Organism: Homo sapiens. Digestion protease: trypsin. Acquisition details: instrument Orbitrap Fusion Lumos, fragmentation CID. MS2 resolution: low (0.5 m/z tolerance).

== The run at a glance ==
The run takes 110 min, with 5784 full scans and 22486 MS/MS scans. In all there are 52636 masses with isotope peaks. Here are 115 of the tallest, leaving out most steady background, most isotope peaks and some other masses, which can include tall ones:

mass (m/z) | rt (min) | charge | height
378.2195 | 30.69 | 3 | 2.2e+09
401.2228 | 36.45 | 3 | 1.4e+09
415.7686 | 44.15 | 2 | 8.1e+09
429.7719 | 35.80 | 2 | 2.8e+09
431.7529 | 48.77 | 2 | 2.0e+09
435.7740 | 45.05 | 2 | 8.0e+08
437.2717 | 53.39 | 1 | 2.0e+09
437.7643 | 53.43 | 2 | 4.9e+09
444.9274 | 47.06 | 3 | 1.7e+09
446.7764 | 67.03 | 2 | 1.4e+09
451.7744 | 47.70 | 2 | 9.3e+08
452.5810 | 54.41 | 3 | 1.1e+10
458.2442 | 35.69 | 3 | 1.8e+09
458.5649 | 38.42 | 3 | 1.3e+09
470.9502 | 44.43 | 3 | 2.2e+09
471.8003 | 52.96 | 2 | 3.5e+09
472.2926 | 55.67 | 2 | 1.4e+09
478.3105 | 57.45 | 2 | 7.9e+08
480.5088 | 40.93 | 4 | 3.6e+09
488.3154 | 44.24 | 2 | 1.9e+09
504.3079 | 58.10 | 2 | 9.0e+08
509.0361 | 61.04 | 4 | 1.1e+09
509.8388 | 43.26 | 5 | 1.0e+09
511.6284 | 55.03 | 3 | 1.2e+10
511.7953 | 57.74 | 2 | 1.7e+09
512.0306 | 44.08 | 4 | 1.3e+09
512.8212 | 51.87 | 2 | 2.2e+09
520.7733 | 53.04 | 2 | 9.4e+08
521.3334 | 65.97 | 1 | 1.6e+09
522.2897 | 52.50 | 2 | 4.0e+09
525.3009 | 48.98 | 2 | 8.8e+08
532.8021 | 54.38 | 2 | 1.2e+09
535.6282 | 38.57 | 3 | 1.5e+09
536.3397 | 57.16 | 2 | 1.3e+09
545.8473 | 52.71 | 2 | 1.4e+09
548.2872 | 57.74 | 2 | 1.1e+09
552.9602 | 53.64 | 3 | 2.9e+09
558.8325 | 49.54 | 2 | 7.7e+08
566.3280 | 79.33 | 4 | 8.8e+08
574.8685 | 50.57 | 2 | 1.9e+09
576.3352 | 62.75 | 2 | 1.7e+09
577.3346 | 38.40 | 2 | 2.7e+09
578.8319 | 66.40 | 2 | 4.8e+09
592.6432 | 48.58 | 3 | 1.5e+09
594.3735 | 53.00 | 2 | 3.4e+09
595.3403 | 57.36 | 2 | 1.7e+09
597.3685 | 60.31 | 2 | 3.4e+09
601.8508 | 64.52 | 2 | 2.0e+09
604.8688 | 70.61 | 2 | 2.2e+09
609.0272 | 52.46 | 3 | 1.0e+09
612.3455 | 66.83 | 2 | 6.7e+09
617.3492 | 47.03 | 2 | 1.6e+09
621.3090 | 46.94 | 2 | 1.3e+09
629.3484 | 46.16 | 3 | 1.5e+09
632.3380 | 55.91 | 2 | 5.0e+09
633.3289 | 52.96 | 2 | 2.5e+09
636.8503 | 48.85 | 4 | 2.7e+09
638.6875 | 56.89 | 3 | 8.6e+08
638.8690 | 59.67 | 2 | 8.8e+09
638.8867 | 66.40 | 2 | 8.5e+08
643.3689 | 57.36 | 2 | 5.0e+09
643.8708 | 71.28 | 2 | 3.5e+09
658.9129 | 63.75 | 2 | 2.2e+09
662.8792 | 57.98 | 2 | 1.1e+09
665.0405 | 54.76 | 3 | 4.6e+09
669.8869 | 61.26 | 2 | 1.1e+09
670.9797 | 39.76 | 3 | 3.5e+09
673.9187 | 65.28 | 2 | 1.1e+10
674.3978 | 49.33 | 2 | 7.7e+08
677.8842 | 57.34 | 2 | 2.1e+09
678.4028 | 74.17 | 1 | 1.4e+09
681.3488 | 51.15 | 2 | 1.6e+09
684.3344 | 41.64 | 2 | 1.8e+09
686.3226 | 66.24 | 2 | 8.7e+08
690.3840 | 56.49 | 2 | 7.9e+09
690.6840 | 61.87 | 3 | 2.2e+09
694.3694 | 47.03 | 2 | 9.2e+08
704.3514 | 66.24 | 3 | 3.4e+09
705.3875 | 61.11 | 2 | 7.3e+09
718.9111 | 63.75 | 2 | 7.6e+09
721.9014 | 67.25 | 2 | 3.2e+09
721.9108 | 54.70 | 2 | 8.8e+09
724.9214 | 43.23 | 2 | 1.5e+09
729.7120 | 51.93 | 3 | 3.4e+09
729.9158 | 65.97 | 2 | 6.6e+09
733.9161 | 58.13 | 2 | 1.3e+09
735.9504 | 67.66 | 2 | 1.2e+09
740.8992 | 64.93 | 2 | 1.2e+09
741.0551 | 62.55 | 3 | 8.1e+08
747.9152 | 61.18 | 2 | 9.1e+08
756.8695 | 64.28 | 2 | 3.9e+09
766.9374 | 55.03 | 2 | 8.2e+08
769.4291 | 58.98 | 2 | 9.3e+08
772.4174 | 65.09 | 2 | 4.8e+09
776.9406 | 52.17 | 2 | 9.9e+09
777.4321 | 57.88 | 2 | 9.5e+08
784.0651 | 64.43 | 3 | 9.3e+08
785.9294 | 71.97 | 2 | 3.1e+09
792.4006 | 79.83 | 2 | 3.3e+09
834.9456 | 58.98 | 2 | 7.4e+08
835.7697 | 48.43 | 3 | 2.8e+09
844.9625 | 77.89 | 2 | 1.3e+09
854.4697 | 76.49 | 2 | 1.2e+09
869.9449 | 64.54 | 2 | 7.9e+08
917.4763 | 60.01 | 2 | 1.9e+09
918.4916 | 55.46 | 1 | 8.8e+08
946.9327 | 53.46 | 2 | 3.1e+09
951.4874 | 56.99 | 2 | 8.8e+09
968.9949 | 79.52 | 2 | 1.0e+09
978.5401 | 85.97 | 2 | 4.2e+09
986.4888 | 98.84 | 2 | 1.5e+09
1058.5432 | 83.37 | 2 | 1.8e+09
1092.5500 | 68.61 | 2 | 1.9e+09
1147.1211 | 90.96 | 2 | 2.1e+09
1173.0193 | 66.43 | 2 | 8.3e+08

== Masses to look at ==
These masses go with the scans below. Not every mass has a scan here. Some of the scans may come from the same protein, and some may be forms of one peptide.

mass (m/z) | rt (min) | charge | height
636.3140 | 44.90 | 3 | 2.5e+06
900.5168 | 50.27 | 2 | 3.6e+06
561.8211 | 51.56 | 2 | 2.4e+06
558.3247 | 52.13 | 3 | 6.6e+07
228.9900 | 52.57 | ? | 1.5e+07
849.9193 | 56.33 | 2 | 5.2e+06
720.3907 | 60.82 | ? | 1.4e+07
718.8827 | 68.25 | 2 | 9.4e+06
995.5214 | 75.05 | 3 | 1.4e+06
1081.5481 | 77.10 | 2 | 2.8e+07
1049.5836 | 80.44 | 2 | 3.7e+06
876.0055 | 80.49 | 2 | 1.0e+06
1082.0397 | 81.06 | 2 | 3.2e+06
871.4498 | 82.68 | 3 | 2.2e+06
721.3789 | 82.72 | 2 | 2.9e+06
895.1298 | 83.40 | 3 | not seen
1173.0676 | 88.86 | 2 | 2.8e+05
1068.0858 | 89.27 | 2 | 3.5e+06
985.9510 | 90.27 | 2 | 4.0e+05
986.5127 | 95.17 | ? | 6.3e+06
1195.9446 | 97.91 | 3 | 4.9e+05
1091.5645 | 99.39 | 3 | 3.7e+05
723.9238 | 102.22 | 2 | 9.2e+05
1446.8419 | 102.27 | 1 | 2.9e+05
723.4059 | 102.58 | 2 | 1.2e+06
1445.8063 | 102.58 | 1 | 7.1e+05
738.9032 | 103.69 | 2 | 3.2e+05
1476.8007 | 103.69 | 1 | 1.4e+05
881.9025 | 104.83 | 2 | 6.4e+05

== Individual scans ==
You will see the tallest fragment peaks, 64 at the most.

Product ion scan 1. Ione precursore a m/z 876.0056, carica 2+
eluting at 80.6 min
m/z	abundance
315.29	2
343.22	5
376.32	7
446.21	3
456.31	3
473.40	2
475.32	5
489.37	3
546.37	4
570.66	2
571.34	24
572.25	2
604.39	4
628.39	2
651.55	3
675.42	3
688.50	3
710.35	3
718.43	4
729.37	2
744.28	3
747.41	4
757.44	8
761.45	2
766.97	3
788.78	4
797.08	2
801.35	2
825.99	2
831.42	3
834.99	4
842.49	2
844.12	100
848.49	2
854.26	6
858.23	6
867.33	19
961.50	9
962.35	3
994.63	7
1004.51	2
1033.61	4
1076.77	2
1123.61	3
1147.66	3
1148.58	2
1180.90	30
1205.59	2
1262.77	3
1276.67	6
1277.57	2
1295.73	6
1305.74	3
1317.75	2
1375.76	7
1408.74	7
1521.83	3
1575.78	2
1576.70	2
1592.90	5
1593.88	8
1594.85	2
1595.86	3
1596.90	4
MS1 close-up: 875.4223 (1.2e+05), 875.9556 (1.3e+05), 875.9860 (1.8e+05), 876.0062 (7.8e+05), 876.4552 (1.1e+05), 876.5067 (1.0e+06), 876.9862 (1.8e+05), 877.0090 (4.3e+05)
Fragment assignments: 315.29 a1, 343.22 b1, 376.32 y1, 456.31 b2, 475.32 y2, 571.34 b3, 572.25 b3 isotope, 604.39 y3, 628.39 b4, 718.43 y4, 757.44 b5, 867.33 p-H2O++, 994.63 y6, 1033.61 b7, 1123.61 y7, 1147.66 b8, 1148.58 b8 isotope, 1180.90 y8, 1276.67 b9, 1277.57 b9 isotope, 1295.73 y9, 1375.76 b10, 1408.74 y10
Best candidate: [+229.1629]-IIDGELYNEVK[+229.1629]
Probability correct: 99%
From: Nuclear migration protein nudC (NUDC, Q9Y266)

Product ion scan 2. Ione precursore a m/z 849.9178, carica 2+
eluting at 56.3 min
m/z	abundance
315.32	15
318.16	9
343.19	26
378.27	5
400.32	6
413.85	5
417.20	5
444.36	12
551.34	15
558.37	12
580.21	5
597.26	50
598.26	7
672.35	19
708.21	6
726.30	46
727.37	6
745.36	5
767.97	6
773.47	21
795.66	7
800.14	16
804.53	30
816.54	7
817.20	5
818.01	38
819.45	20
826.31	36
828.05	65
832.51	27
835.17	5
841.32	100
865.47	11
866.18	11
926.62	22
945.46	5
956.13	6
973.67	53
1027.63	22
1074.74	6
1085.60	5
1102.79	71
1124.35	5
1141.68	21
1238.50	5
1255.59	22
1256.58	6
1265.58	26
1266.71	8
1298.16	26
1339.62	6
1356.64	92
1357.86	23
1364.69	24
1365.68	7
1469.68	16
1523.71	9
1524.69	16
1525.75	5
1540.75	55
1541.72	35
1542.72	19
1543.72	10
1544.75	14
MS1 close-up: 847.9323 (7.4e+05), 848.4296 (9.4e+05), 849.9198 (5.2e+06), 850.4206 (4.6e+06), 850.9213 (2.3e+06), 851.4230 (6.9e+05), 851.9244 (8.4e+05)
Fragment assignments: 315.32 a1, 318.16 y2-NH3, 343.19 b1, 417.20 y3-NH3, 444.36 b2, 558.37 b3, 580.21 y4-NH3, 597.26 y4, 598.26 y4 isotope, 672.35 b4, 708.21 y5-H2O, 726.30 y5, 727.37 y5 isotope, 745.36 a5, 773.47 b5, 816.54 a6, 841.32 p-H2O++, 926.62 y7, 945.46 a7, 973.67 b7, 1027.63 y8, 1074.74 a8, 1085.60 b8-NH3, 1102.79 b8, 1141.68 y9, 1238.50 y10-NH3, 1255.59 y10, 1256.58 y10 isotope, 1265.58 b9, 1266.71 b9 isotope, 1339.62 y11-NH3, 1356.64 y11, 1364.69 b10, 1365.68 b10 isotope, 1524.69 b11, 1525.75 b11 isotope
Best candidate: [+229.1629]-ITNNTAEEYVC[+57.0215]R
Probability correct: 99%
From: Protein-glutamine gamma-glutamyltransferase 2 (TGM2, P21980)

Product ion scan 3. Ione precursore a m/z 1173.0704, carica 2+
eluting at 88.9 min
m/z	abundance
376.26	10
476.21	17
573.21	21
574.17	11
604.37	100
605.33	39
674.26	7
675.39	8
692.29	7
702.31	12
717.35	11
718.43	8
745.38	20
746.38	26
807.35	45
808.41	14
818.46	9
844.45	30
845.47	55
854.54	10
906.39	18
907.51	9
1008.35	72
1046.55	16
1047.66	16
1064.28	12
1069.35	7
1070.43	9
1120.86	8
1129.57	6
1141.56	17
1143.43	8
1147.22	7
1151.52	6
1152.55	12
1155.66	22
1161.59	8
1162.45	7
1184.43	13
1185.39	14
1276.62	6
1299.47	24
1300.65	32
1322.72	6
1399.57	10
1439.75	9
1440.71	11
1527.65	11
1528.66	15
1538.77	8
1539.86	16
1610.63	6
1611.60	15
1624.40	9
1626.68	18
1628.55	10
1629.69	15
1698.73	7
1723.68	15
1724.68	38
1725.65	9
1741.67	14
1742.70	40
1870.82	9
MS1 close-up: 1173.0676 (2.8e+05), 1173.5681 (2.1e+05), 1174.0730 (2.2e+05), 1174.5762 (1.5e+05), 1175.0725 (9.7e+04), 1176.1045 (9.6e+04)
Fragment assignments: 376.26 y1, 476.21 b2, 604.37 y3, 605.33 y3 isotope, 674.26 b4-H2O, 692.29 b4, 717.35 y4, 807.35 b5, 808.41 b5 isotope, 818.46 y5, 906.39 b6, 907.51 b6 isotope, 1046.55 y7, 1069.35 b7, 1161.59 y8, 1162.45 y8 isotope, 1184.43 b8, 1276.62 y9, 1299.47 b9, 1439.75 y10, 1527.65 b11, 1538.77 y11, 1610.63 b12-H2O, 1628.55 b12, 1723.68 b13-H2O, 1741.67 b13
Best candidate: [+229.1629]-MDSEDVYDDVETIPMK[+229.1629]
Probability correct: 99%
From: Prominin-1 (PROM1, O43490)

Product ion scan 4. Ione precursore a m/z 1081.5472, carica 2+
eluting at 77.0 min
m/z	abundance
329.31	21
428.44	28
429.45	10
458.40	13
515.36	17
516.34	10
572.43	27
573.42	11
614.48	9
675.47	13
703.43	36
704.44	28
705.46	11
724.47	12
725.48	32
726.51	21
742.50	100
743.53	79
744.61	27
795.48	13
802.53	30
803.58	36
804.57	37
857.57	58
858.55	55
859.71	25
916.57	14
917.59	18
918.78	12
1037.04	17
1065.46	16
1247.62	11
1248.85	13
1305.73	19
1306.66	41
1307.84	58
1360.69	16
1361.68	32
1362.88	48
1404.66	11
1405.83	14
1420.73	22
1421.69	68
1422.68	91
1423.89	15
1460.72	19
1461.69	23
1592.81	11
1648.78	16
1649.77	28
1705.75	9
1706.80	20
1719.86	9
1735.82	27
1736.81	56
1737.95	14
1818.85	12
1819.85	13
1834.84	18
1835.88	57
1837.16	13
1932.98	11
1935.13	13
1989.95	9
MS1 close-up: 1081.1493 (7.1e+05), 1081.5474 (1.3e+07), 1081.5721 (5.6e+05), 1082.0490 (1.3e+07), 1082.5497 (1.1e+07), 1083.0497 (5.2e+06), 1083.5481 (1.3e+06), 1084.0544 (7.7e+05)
Fragment assignments: 329.31 b1, 428.44 b2, 429.45 b2 isotope, 458.40 y4, 515.36 b3, 572.43 b4, 573.42 b4 isotope, 614.48 y6, 675.47 a5, 703.43 b5, 724.47 y7-H2O, 725.48 y7-NH3, 742.50 y7, 802.53 b6, 857.57 y8, 916.57 b7, 917.59 y17++, 1305.73 b10, 1360.69 y12, 1420.73 b11
Best candidate: [+229.1629]-VVSGMVNC[+57.0215]NDDQGVLLGR
Probability correct: 99%
From: Protein-glutamine gamma-glutamyltransferase 2 (TGM2, P21980)

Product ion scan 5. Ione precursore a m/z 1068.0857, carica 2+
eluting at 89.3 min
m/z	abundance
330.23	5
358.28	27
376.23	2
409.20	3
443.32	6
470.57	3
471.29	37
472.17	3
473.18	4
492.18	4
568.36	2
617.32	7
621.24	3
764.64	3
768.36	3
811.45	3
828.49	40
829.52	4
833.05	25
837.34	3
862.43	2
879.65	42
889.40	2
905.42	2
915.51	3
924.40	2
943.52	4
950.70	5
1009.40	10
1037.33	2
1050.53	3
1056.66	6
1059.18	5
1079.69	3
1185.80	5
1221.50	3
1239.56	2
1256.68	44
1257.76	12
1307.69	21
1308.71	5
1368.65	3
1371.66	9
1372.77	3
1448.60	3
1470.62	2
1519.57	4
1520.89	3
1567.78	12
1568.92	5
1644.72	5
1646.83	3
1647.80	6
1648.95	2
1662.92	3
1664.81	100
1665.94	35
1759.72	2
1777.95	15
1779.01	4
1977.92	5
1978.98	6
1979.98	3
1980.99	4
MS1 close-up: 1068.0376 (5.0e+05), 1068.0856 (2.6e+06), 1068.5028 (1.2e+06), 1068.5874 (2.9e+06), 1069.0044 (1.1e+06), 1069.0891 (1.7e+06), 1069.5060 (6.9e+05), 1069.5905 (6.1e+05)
Fragment assignments: 330.23 a1, 358.28 b1, 443.32 a2, 471.29 b2, 472.17 b2 isotope, 568.36 b3, 764.64 b5, 811.45 y7-NH3, 828.49 y7, 829.52 y7 isotope, 833.05 y15++, 862.43 b6-NH3, 879.65 b6, 889.40 y16++, 943.52 y8, 950.70 b7, 1056.66 y9, 1059.18 p-H2O++, 1079.69 b8, 1239.56 y11-NH3, 1256.68 y11, 1257.76 y11 isotope, 1307.69 b10, 1308.71 b10 isotope, 1371.66 y12, 1372.77 y12 isotope, 1470.62 y13, 1520.89 b12, 1567.78 y14, 1568.92 y14 isotope, 1646.83 y15-H2O, 1647.80 y15-NH3, 1648.95 y15-NH3 isotope, 1664.81 y15, 1665.94 y15 isotope, 1777.95 y16, 1779.01 y16 isotope
Best candidate: [+229.1629]-QLPPVDAELDNVNNVLR
Probability correct: 99%
From: Prominin-1 (PROM1, O43490)

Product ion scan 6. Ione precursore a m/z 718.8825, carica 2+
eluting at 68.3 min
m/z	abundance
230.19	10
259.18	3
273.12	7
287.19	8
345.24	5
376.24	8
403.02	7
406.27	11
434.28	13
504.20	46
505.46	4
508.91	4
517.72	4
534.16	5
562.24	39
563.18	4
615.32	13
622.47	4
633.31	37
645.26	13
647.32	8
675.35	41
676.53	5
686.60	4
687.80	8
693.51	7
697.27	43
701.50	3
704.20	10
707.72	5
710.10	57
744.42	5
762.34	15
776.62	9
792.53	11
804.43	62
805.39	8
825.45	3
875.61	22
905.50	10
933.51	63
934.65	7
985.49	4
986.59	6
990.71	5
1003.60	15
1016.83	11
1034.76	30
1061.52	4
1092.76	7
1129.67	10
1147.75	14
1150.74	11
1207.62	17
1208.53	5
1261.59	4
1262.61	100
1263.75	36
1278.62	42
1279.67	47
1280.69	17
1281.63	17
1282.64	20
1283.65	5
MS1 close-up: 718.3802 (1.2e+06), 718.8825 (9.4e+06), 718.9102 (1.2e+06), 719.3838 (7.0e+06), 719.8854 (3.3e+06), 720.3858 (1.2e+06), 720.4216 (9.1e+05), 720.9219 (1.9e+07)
Fragment assignments: 259.18 a1, 273.12 y2-NH3, 287.19 b1, 406.27 a2, 434.28 b2, 504.20 y4, 562.24 b3, 563.18 b3 isotope, 615.32 y5-H2O, 633.31 y5, 647.32 a4, 675.35 b4, 676.53 b4 isotope, 710.10 p-H2O++, 744.42 y6-H2O, 762.34 y6, 804.43 b5, 805.39 b5 isotope, 875.61 y7, 905.50 a6, 933.51 b6, 934.65 b6 isotope, 985.49 y8-H2O, 986.59 y8-NH3, 1003.60 y8, 1129.67 b8-H2O, 1147.75 b8, 1150.74 y9, 1262.61 b9, 1263.75 b9 isotope
Best candidate: [+229.1629]-GFQIEETIDR
Probability correct: 99%
From: Annexin A5 (ANXA5, P08758)

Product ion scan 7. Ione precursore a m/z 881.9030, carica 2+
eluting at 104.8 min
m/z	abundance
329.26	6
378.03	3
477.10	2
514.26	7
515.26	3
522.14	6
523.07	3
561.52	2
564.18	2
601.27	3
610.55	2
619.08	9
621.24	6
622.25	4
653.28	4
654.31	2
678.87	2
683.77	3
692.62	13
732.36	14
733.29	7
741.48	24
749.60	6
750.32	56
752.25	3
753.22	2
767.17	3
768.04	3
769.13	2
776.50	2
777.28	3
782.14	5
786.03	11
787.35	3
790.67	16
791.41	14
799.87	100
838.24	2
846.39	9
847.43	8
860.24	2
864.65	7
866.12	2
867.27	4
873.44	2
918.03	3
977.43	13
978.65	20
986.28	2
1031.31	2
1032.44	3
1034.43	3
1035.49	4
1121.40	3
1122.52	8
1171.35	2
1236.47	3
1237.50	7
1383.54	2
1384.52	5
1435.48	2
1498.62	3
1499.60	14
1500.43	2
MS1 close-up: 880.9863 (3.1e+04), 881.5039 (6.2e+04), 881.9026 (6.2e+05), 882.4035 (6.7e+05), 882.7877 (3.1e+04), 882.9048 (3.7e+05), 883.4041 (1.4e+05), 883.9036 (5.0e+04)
Fragment assignments: 329.26 b1, 514.26 b3, 515.26 b3 isotope, 601.27 b4, 732.36 b5, 733.29 b5 isotope, 846.39 b6, 977.43 b7, 1031.31 y9, 1034.43 b8, 1121.40 b9, 1236.47 b10, 1383.54 b11, 1498.62 b12
Best candidate: [+229.1629]-VGQSMNMGSDFDVF
Probability correct: 90%
From: Protein-glutamine gamma-glutamyltransferase 2 (TGM2, P21980)

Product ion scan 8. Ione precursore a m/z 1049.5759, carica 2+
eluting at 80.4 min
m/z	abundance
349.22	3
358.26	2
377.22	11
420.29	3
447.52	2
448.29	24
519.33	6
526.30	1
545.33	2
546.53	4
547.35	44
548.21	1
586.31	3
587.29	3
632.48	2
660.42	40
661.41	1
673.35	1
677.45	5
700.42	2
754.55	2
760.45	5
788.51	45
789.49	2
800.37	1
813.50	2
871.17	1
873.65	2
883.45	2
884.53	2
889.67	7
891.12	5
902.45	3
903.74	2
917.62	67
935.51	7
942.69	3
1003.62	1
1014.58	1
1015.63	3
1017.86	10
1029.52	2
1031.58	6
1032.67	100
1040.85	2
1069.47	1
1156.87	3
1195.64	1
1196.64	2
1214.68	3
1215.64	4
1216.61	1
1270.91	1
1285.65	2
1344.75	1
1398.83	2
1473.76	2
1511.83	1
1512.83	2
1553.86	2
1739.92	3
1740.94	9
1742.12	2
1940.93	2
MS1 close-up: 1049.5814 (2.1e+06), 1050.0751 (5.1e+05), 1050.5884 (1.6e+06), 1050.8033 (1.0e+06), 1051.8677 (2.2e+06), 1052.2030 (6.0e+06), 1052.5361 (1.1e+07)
Fragment assignments: 358.26 b1, 545.33 y5, 883.45 b6, 917.62 y9, 1196.64 y12-H2O, 1214.68 y12, 1739.92 y17
Best candidate: [+229.1629]-QPAVEEPAEVTATVLASR picked at isotope +1
Probability correct: 55%
From: Intercellular adhesion molecule 3 (ICAM3, P32942), if the peptide is right

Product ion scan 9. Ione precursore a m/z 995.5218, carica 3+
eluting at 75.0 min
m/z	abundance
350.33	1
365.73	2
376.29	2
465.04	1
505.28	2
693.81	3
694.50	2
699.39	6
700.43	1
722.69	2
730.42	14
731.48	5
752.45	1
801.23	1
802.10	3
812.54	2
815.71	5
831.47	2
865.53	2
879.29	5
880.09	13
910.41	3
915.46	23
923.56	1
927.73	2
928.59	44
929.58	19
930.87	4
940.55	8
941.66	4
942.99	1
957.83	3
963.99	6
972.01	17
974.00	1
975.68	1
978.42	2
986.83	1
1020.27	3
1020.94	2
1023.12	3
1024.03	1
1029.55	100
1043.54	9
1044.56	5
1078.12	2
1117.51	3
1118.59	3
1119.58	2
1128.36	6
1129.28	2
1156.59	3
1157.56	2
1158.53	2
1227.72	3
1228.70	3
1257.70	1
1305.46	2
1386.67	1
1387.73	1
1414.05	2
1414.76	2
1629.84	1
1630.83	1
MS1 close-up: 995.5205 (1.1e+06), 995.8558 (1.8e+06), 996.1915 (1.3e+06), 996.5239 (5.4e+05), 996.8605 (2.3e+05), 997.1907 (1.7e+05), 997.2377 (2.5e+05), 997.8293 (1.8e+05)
Fragment assignments: 365.73 y4++, 376.29 y1, 693.81 b10++, 699.39 b4, 700.43 b4 isotope, 730.42 y4, 731.48 y4 isotope, 915.46 b14++, 928.59 y6, 929.58 y6 isotope, 940.55 b6, 941.66 b6 isotope, 1023.12 y16++, 1043.54 y7, 1044.56 y7 isotope, 1156.59 y8, 1157.56 y8 isotope, 1227.72 y9, 1228.70 y9 isotope, 1257.70 b9, 1386.67 b10, 1629.84 b12, 1630.83 b12 isotope
Best candidate: [+229.1629]-TRPDLQPGYEGWQALDPTPQEK[+229.1629]
Probability correct: 99%
From: Protein-glutamine gamma-glutamyltransferase 2 (TGM2, P21980)

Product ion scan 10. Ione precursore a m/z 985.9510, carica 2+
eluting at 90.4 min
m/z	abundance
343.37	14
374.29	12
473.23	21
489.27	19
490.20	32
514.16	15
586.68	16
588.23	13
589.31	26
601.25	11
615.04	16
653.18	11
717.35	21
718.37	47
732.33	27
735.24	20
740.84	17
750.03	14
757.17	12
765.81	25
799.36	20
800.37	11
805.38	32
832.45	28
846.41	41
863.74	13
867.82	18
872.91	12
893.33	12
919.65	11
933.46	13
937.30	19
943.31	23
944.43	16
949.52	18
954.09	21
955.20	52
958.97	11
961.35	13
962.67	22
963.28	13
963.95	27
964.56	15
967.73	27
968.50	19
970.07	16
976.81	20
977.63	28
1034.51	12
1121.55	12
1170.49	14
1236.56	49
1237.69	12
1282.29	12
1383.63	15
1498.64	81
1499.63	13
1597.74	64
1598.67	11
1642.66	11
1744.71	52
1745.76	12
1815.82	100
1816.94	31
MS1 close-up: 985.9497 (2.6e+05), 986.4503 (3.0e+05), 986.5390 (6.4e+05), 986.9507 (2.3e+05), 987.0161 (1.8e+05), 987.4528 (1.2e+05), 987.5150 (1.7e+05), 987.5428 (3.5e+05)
Relative to scan 7, this peptide measures about 208.10 Da heavier. The peaks in common include that scan's b4, b5, b6, b8, b9, b10, b11 and b12.
Fragment assignments: 374.29 y3, 473.23 y4, 588.23 y5, 601.25 b4, 717.35 y6-H2O, 732.33 b5, 735.24 y6, 832.45 y7-H2O, 846.41 b6, 937.30 y8, 949.52 a7, 976.81 p-H2O++, 1034.51 b8, 1121.55 b9, 1236.56 b10, 1237.69 b10 isotope, 1383.63 b11, 1498.64 b12, 1499.63 b12 isotope, 1597.74 b13, 1598.67 b13 isotope, 1642.66 y15, 1744.71 b14, 1745.76 b14 isotope, 1815.82 b15, 1816.94 b15 isotope
Best candidate: [+229.1629]-VGQSMNMGSDFDVFAH
Probability correct: 99%
From: Protein-glutamine gamma-glutamyltransferase 2 (TGM2, P21980)

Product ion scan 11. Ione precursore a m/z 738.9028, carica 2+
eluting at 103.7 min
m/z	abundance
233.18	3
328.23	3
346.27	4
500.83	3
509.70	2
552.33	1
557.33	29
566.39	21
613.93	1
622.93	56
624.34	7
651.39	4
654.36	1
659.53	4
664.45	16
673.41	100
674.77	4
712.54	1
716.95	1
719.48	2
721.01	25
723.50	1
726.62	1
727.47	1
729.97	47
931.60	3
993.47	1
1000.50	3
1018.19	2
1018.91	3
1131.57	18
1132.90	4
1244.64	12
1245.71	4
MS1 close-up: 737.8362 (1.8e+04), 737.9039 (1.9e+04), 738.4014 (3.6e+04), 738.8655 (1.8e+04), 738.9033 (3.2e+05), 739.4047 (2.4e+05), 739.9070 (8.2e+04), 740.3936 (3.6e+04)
Fragment assignments: 233.18 y2, 328.23 y3-H2O, 346.27 y3, 673.41 b5, 729.97 p-H2O++, 931.60 b7, 1000.50 b8-H2O, 1131.57 b9, 1244.64 b10, 1245.71 b10 isotope
Best candidate: [+229.1629]-GLGTDEESILTL
Probability correct: 90%
From: Annexin A5 (ANXA5, P08758)

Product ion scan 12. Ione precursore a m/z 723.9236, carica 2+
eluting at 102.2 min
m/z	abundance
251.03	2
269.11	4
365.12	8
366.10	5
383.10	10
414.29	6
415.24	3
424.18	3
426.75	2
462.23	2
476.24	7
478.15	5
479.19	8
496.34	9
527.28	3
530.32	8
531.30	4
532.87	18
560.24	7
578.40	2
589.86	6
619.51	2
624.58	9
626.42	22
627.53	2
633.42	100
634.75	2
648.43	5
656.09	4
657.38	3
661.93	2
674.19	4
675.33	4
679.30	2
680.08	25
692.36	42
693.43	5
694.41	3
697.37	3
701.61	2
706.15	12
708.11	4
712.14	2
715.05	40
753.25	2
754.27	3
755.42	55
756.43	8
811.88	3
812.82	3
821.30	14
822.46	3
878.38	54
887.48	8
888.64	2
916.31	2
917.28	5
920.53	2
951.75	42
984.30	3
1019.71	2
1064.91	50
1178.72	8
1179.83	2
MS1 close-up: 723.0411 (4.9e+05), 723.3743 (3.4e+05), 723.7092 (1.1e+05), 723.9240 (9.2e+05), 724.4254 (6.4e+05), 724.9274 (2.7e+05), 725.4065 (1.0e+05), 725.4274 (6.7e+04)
Fragment assignments: 269.11 y2, 365.12 y3-H2O, 383.10 y3, 414.29 b2, 478.15 y4-H2O, 479.19 y4-NH3, 496.34 y4, 527.28 b3, 578.40 y5-NH3, 626.42 b4, 627.53 b4 isotope, 675.33 y6-NH3, 692.36 y6, 693.43 y6 isotope, 715.05 p-H2O++, 755.42 b5, 756.43 b5 isotope, 821.30 y7, 822.46 y7 isotope, 920.53 y8, 951.75 b7, 1064.91 b8, 1178.72 b9, 1179.83 b9 isotope
Best candidate: [+229.1629]-ALLVEPVINSY
Probability correct: 99%
From: Protein-glutamine gamma-glutamyltransferase 2 (TGM2, P21980)

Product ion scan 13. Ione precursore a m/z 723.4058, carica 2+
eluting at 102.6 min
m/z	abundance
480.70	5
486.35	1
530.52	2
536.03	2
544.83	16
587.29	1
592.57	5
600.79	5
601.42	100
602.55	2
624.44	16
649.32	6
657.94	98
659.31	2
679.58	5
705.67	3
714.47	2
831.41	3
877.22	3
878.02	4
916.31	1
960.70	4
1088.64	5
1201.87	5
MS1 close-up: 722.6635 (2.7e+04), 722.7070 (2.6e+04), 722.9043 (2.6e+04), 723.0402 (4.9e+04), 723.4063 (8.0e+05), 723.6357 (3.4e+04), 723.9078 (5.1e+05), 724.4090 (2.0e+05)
Fragment assignments: 486.35 y4, 714.47 p-H2O++, 831.41 b6, 960.70 b7, 1088.64 b8, 1201.87 b9
Best candidate: [+229.1629]-ETSGNLEQLLL
Probability correct: 90%
From: Annexin A5 (ANXA5, P08758)

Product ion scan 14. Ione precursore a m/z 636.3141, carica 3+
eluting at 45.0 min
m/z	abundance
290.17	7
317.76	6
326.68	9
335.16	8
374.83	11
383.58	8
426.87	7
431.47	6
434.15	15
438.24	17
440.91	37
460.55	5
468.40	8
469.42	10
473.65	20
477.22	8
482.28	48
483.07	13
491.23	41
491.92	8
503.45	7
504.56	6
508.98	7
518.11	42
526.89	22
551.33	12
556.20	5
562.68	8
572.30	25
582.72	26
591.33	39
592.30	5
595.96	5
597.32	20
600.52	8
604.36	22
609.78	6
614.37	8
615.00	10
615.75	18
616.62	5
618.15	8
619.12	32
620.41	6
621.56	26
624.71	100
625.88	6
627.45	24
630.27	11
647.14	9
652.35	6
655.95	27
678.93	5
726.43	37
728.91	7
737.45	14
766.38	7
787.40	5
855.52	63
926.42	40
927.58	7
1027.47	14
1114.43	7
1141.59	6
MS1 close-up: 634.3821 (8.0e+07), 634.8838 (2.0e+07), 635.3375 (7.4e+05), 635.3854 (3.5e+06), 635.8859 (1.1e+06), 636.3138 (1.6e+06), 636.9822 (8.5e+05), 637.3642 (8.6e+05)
Compared with scan 2, this peptide measures about 208.10 Da heavier. The peaks in common include that scan's y4, y5, y7, y8 and y9. Shifted by that mass: scan 2's b1 to 551.33 (b3 here), b2 to 652.35 (b4 here), b3 to 766.38 (b5 here).
Fragment assignments: 326.68 b4++, 335.16 y2, 434.15 y3, 438.24 b2, 440.91 b6++, 482.28 b7-H2O++, 491.23 b7++, 526.89 b8++, 551.33 b3, 591.33 b9++, 597.32 y4, 652.35 b4, 655.95 b10++, 678.93 y11++, 726.43 y5, 737.45 b11++, 766.38 b5, 855.52 y6, 926.42 y7, 927.58 y7 isotope, 1027.47 y8, 1141.59 y9
Best candidate: [+229.1629]-AHITNNTAEEYVC[+57.0215]R
Probability correct: 99%
From: Protein-glutamine gamma-glutamyltransferase 2 (TGM2, P21980)

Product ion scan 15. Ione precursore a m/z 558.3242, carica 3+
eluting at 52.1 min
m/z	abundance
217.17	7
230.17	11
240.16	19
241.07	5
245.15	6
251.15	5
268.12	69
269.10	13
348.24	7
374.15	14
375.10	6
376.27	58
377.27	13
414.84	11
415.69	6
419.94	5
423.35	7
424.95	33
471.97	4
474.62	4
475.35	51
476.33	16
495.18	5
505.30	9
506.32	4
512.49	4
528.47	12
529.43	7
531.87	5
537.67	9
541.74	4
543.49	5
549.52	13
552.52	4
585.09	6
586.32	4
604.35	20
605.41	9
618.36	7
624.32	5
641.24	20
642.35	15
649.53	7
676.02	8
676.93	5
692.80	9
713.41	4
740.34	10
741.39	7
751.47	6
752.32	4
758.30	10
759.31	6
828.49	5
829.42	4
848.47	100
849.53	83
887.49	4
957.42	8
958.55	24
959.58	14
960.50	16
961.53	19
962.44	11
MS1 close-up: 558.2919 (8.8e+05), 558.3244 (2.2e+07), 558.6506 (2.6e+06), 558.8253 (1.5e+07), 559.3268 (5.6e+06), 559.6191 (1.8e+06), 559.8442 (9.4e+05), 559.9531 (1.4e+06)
Fragment assignments: 374.15 b2, 376.27 y1, 377.27 y1 isotope, 423.35 b4++, 505.30 y2, 506.32 y2 isotope, 549.52 b6++, 649.53 b8++, 960.50 b5
Best candidate: [+229.1629]-SGK[+229.1629]NDHAEK[+229.1629]
Probability correct: 99%
From: Ran-specific GTPase-activating protein (RANBP1, P43487)

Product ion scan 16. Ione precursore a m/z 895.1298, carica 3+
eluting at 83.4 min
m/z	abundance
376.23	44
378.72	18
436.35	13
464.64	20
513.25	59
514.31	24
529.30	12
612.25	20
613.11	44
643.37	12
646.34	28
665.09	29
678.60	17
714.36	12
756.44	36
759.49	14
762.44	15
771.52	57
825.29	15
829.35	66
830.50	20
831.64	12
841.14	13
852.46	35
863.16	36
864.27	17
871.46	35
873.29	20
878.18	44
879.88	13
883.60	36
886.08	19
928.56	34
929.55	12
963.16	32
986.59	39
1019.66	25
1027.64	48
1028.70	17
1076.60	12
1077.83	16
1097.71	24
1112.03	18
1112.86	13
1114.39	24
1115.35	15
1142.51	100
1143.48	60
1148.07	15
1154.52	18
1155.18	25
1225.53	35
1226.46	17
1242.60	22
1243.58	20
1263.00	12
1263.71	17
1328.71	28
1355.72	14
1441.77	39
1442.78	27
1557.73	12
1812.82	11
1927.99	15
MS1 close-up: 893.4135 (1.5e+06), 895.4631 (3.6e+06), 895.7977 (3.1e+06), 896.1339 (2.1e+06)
Fragment assignments: 376.23 y1, 378.72 y5++, 436.35 y6++, 513.25 y2, 514.31 y2 isotope, 529.30 b3, 612.25 y3, 643.37 b4, 665.09 b10++, 678.60 y10++, 714.36 b5, 756.44 y5, 762.44 y11-H2O++, 771.52 y11++, 829.35 b6 or y12++, 871.46 y6, 878.18 y13++, 986.59 y7, 1027.64 b8, 1028.70 b8 isotope, 1114.39 y8, 1115.35 y8 isotope, 1142.51 b9, 1143.48 b9 isotope, 1154.52 b19++, 1242.60 y9, 1243.58 y9 isotope, 1328.71 b10, 1355.72 y10, 1441.77 b11, 1442.78 b11 isotope, 1812.82 b14, 1927.99 b15
Best candidate: [+229.1629]-AEVNADVVDWIQQDDGSVHK[+229.1629]
Probability correct: 99%
From: Protein-glutamine gamma-glutamyltransferase 2 (TGM2, P21980)

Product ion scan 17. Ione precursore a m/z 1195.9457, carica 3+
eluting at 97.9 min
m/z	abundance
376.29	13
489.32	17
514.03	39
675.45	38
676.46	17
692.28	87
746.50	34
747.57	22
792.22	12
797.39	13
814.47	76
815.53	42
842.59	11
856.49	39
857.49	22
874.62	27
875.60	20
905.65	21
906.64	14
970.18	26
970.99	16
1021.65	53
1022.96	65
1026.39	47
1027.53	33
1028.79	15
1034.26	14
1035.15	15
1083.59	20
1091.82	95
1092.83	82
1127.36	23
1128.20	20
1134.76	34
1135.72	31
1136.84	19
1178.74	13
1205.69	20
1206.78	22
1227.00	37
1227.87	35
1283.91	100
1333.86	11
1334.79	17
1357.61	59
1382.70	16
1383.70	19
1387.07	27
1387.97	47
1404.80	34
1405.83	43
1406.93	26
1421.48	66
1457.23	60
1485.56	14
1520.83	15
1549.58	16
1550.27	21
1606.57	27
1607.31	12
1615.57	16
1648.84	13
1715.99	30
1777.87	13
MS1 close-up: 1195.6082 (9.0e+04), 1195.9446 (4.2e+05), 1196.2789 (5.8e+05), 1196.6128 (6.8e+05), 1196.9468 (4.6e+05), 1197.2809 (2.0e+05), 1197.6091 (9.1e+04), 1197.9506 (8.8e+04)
Fragment assignments: 376.29 y1, 489.32 y2, 514.03 b7++, 675.45 y4, 676.46 y4 isotope, 746.50 y5, 792.22 b13++, 797.39 b5-NH3, 814.47 b5, 815.53 b5 isotope, 874.62 y6, 905.65 b15++, 970.18 b16++, 1021.65 y7, 1034.26 b17++, 1091.82 b18++, 1127.36 b19++, 1134.76 y8, 1135.72 y8 isotope, 1205.69 y9, 1227.00 b21++, 1333.86 y10, 1382.70 b11, 1387.07 y24++, 1404.80 y11, 1549.58 b27++
Best candidate: [+229.1629]-QANRDPDAGIDEAQVEQDAQALFQAGELK[+229.1629]
Probability correct: 99%
From: Annexin A5 (ANXA5, P08758)

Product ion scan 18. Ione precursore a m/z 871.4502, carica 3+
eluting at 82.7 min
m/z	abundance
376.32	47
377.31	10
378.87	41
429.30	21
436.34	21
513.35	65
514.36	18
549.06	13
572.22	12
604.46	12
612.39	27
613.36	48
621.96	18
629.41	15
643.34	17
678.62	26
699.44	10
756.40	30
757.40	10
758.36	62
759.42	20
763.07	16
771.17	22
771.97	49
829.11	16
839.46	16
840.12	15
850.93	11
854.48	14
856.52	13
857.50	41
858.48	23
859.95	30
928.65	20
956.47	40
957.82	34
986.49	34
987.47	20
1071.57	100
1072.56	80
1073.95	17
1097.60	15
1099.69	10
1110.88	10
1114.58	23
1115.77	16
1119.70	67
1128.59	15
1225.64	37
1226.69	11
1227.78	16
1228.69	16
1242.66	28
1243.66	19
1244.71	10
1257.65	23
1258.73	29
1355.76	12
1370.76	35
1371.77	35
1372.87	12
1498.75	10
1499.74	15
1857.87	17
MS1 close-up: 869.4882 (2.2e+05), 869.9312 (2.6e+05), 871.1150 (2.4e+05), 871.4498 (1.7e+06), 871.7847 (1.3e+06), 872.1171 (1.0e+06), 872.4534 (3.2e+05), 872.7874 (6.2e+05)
Relative to scan 16, this peptide measures about 71.04 Da lighter. Shared peaks include scan 16's y5, y5++, y6++, y7, y8, y9, y10 and y10++. Moved by the same mass: that scan's b4 to 572.22 (b3 here), b5 to 643.34 (b4 here), b8 to 956.47 (b7 here), b9 to 1071.57 (b8 here), b10 to 1257.65 (b9 here).
Fragment assignments: 376.32 y1, 377.31 y1 isotope, 378.87 y5++, 429.30 b6++, 436.34 y6++, 513.35 y2, 514.36 y2 isotope, 572.22 b3, 612.39 y3, 621.96 y9++, 629.41 b9++, 643.34 b4, 678.62 y10++, 699.44 y4, 756.40 y5, 757.40 y5 isotope, 758.36 b5, 759.42 b5 isotope, 829.11 y12++, 839.46 b6-H2O, 854.48 y6-NH3, 857.50 b6, 858.48 b6 isotope, 956.47 b7, 957.82 b15++, 986.49 y7, 987.47 y7 isotope, 1071.57 b8, 1072.56 b8 isotope, 1097.60 y8-NH3, 1114.58 y8, 1115.77 y8 isotope, 1225.64 y9-NH3, 1226.69 y9-NH3 isotope, 1242.66 y9, 1243.66 y9 isotope, 1257.65 b9, 1355.76 y10, 1370.76 b10, 1371.77 b10 isotope, 1498.75 b11
Best candidate: [+229.1629]-EVNADVVDWIQQDDGSVHK[+229.1629]
Probability correct: 99%
From: Protein-glutamine gamma-glutamyltransferase 2 (TGM2, P21980)

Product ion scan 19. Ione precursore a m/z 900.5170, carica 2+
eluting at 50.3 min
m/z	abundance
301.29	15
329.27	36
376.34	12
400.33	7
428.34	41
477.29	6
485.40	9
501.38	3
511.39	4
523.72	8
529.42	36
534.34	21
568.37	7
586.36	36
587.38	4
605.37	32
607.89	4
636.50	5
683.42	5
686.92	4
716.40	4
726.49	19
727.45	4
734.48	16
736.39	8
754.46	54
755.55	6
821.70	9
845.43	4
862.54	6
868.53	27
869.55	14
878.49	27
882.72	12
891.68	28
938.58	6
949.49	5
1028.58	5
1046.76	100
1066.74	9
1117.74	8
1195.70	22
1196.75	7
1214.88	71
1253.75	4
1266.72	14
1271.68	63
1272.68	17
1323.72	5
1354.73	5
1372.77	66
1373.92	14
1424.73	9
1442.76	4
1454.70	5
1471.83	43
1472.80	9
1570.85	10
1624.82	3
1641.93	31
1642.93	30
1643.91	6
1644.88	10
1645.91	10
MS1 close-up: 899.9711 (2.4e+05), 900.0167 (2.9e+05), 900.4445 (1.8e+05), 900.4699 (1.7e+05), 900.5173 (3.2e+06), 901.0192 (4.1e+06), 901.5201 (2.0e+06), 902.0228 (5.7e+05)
Fragment assignments: 301.29 a1, 329.27 b1, 376.34 y1, 400.33 a2, 428.34 b2, 477.29 y2, 501.38 a3, 511.39 b3-H2O, 523.72 y8++, 529.42 b3, 534.34 y3, 568.37 b4-H2O, 586.36 b4, 605.37 y4, 607.89 y10++, 636.50 y11++, 683.42 b5, 686.92 y12++, 716.40 y5-H2O, 726.49 a6, 734.48 y5, 736.39 b6-H2O or y13++, 754.46 b6, 755.55 b6 isotope, 845.43 y6-NH3, 862.54 y6, 891.68 p-H2O++, 938.58 b8, 949.49 y7, 1028.58 y8-H2O, 1046.76 y8, 1066.74 b9, 1117.74 y9, 1195.70 b10, 1214.88 y10, 1253.75 y11-H2O, 1266.72 b11, 1271.68 y11, 1272.68 y11 isotope, 1323.72 b12, 1354.73 y12-H2O, 1372.77 y12, 1373.92 y12 isotope, 1424.73 b13, 1454.70 y13-NH3, 1471.83 y13, 1472.80 y13 isotope
Best candidate: [+229.1629]-VVTGPAPSQEAGTK[+229.1629]
Probability correct: 99%
From: Protein-glutamine gamma-glutamyltransferase 2 (TGM2, P21980)

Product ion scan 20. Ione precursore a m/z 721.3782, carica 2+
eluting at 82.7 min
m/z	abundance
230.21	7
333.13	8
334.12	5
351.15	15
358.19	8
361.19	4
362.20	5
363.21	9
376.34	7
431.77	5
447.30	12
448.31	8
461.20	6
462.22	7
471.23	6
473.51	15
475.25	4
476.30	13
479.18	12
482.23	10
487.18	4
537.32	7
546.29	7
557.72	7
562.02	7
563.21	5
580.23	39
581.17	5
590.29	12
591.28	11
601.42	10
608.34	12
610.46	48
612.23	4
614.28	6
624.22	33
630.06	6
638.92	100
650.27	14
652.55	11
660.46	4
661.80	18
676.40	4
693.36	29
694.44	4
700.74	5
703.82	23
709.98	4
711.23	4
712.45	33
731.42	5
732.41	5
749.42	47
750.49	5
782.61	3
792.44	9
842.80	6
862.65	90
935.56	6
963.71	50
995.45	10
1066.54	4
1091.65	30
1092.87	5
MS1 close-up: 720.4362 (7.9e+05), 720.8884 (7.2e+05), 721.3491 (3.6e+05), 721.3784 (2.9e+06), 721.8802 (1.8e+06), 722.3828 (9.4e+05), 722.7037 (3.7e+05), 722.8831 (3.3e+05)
Fragment assignments: 333.13 y3-H2O, 351.15 y3, 358.19 b1, 461.20 y4-H2O, 462.22 y4-NH3, 479.18 y4, 487.18 b2, 580.23 y5, 581.17 y5 isotope, 650.27 b3, 676.40 y6-NH3, 693.36 y6, 694.44 y6 isotope, 712.45 p-H2O++, 731.42 b4-H2O, 732.41 b4-NH3, 749.42 b4, 750.49 b4 isotope, 792.44 y7, 862.65 b5, 935.56 a6, 963.71 b6, 1066.54 y9-H2O, 1091.65 b7
Best candidate: [+229.1629]-QEYVLTQQGF
Probability correct: 99%
From: Protein-glutamine gamma-glutamyltransferase 2 (TGM2, P21980)

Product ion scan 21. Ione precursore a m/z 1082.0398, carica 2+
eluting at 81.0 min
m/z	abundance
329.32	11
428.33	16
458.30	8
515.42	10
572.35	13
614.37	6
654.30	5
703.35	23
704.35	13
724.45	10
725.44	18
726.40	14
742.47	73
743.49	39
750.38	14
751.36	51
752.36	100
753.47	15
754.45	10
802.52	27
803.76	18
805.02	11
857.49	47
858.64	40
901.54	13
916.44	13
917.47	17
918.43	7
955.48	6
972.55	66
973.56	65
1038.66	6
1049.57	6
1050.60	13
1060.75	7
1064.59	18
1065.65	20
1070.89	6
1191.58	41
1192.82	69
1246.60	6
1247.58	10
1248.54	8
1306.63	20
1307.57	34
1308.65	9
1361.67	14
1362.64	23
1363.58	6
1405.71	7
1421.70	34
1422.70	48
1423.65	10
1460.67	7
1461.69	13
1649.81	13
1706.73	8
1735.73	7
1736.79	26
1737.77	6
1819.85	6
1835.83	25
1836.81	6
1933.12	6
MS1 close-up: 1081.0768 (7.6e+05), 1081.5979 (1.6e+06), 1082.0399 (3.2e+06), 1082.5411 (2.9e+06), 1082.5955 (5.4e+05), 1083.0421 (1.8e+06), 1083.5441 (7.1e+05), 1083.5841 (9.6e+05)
Compared with scan 4, this peptide measures about 0.99 Da heavier. The peaks in common include that scan's b4, b5, b6, b7, y4, y6, y7 and y8.
Fragment assignments: 329.32 b1, 428.33 b2, 458.30 y4, 515.42 b3, 572.35 b4, 614.37 y6, 703.35 b5, 704.35 b5 isotope, 724.45 y7-H2O, 725.44 y7-NH3, 742.47 y7, 743.49 y7 isotope, 802.52 b6, 857.49 y8, 916.44 b7, 955.48 y9-NH3, 972.55 y9, 1191.58 b9, 1247.58 y11, 1248.54 y11 isotope, 1306.63 b10, 1361.67 y12, 1421.70 b11, 1460.67 y13, 1735.73 y16
Best candidate: [+229.1629]-VVSGMVNC[+57.0215]N[+0.9840]DDQGVLLGR
Probability correct: 95%
From: Protein-glutamine gamma-glutamyltransferase 2 (TGM2, P21980)

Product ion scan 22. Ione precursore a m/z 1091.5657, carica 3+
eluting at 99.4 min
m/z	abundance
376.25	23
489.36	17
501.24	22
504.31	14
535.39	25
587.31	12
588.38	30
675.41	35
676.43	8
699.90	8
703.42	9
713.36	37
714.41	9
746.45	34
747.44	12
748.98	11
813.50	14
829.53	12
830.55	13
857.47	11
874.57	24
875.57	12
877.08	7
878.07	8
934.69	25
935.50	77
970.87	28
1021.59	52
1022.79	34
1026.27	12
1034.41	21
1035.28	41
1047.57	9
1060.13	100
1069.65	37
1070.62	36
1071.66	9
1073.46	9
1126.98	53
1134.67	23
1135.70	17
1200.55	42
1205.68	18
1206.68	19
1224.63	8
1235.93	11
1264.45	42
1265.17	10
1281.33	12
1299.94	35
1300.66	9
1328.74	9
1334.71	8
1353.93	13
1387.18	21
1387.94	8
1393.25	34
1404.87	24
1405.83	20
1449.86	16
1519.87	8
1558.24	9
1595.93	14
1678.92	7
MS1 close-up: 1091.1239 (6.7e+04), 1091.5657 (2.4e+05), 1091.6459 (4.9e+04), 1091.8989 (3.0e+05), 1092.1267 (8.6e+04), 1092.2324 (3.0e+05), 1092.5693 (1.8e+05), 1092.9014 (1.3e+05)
Relative to scan 17, this peptide measures about 313.14 Da lighter. Shared peaks include that scan's y4, y5, y6, y7, y8, y9, y11 and y24++. Shifted by that mass, divided by the ion's charge: that scan's b5 to 501.24 (b2 here), b11 to 1069.65 (b8 here), b15++ to 748.98 (b12++ here), b16++ to 813.50 (b13++ here), b19++ to 970.87 (b16++ here).
Fragment assignments: 376.25 y1, 489.36 y2, 501.24 b2, 535.39 b8++, 675.41 y4, 676.43 y4 isotope, 713.36 b4, 714.41 b4 isotope, 746.45 y5, 747.44 y5 isotope, 748.98 b12++, 813.50 b13++, 857.47 y6-NH3, 874.57 y6, 875.57 y6 isotope, 970.87 b16++, 1021.59 y7, 1034.41 b17++, 1069.65 b8, 1126.98 b19++, 1134.67 y8, 1135.70 y8 isotope, 1200.55 b20++, 1205.68 y9, 1264.45 b21++, 1299.94 b22++, 1387.18 y24++, 1404.87 y11, 1405.83 y11 isotope, 1519.87 y12
Best candidate: [+229.1629]-RDPDAGIDEAQVEQDAQALFQAGELK[+229.1629]
Probability correct: 99%
From: Annexin A5 (ANXA5, P08758)

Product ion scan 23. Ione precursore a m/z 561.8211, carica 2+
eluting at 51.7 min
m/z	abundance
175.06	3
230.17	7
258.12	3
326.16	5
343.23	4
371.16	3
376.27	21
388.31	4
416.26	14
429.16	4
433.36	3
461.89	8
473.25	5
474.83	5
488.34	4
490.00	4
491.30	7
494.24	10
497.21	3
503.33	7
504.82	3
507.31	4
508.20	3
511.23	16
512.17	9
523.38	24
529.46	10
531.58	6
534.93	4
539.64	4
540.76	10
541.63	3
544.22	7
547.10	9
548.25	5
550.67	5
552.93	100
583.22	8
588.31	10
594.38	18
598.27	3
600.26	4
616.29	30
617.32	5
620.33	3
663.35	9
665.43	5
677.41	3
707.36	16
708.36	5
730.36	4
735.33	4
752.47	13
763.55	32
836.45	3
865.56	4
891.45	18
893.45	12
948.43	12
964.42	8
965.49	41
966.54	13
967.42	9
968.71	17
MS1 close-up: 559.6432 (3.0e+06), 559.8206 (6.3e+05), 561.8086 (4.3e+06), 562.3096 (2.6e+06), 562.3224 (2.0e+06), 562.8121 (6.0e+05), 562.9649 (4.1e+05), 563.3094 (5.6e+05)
Fragment assignments: 230.17 a2, 258.12 b2, 343.23 a3, 371.16 b3, 376.27 y1, 433.36 y6++, 511.23 b5-H2O, 523.38 y2, 552.93 p-H2O++, 583.22 b6-NH3, 594.38 y3, 600.26 b6, 665.43 y4, 730.36 b7-NH3, 752.47 y5, 865.56 y6
Best candidate: QEISAAFK[+229.1629]
Probability correct: 99%
From: Annexin A5 (ANXA5, P08758)

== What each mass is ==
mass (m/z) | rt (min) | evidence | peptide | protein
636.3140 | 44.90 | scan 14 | [+229.1629]-AHITNNTAEEYVC[+57.0215]R | TGM2
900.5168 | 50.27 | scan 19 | [+229.1629]-VVTGPAPSQEAGTK[+229.1629] | TGM2
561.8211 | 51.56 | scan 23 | QEISAAFK[+229.1629] | ANXA5
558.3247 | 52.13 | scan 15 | [+229.1629]-SGK[+229.1629]NDHAEK[+229.1629] | RANBP1
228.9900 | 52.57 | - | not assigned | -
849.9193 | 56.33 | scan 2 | [+229.1629]-ITNNTAEEYVC[+57.0215]R | TGM2
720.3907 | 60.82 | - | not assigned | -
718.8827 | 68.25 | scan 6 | [+229.1629]-GFQIEETIDR | ANXA5
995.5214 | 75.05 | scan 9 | [+229.1629]-TRPDLQPGYEGWQALDPTPQEK[+229.1629] | TGM2
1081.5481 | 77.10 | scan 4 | [+229.1629]-VVSGMVNC[+57.0215]NDDQGVLLGR | TGM2
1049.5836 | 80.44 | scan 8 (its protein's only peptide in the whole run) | [+229.1629]-QPAVEEPAEVTATVLASR picked at isotope +1 (uncertain) | ICAM3, if the peptide is right (rests on one peptide)
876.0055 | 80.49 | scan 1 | [+229.1629]-IIDGELYNEVK[+229.1629] | NUDC
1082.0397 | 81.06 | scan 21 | [+229.1629]-VVSGMVNC[+57.0215]N[+0.9840]DDQGVLLGR | TGM2
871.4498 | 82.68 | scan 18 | [+229.1629]-EVNADVVDWIQQDDGSVHK[+229.1629] | TGM2
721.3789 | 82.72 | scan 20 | [+229.1629]-QEYVLTQQGF | TGM2
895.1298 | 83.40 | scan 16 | [+229.1629]-AEVNADVVDWIQQDDGSVHK[+229.1629] | TGM2
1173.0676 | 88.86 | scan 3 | [+229.1629]-MDSEDVYDDVETIPMK[+229.1629] | PROM1
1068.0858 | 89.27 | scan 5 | [+229.1629]-QLPPVDAELDNVNNVLR | PROM1
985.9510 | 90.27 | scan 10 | [+229.1629]-VGQSMNMGSDFDVFAH | TGM2
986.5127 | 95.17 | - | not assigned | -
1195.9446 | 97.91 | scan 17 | [+229.1629]-QANRDPDAGIDEAQVEQDAQALFQAGELK[+229.1629] | ANXA5
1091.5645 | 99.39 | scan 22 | [+229.1629]-RDPDAGIDEAQVEQDAQALFQAGELK[+229.1629] | ANXA5
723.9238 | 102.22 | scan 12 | [+229.1629]-ALLVEPVINSY | TGM2
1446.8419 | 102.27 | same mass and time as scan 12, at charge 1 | [+229.1629]-ALLVEPVINSY | TGM2
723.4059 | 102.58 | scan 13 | [+229.1629]-ETSGNLEQLLL | ANXA5
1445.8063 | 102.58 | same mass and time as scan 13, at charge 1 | [+229.1629]-ETSGNLEQLLL | ANXA5
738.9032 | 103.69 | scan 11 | [+229.1629]-GLGTDEESILTL | ANXA5
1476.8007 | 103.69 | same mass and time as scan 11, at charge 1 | [+229.1629]-GLGTDEESILTL | ANXA5
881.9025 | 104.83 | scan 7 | [+229.1629]-VGQSMNMGSDFDVF | TGM2

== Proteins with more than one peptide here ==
- Scans 2, 4, 7, 9, 10, 12, 14, 16, 18, 19, 20 and 21: 11 peptides of Protein-glutamine gamma-glutamyltransferase 2 (TGM2, P21980). These scans cover residues 61-74, 157-166, 223-240, 343-364, 395-414, 479-506 and 565-575 of its 687 residues.
- Scans 3 and 5: 2 peptides of Prominin-1 (PROM1, O43490). These scans cover residues 334-350 and 822-837 of its 865 residues.
- Scans 6, 11, 13, 17, 22 and 23: 6 peptides of Annexin A5 (ANXA5, P08758). These scans cover residues 30-41, 51-58, 158-186 and 218-238 of its 320 residues.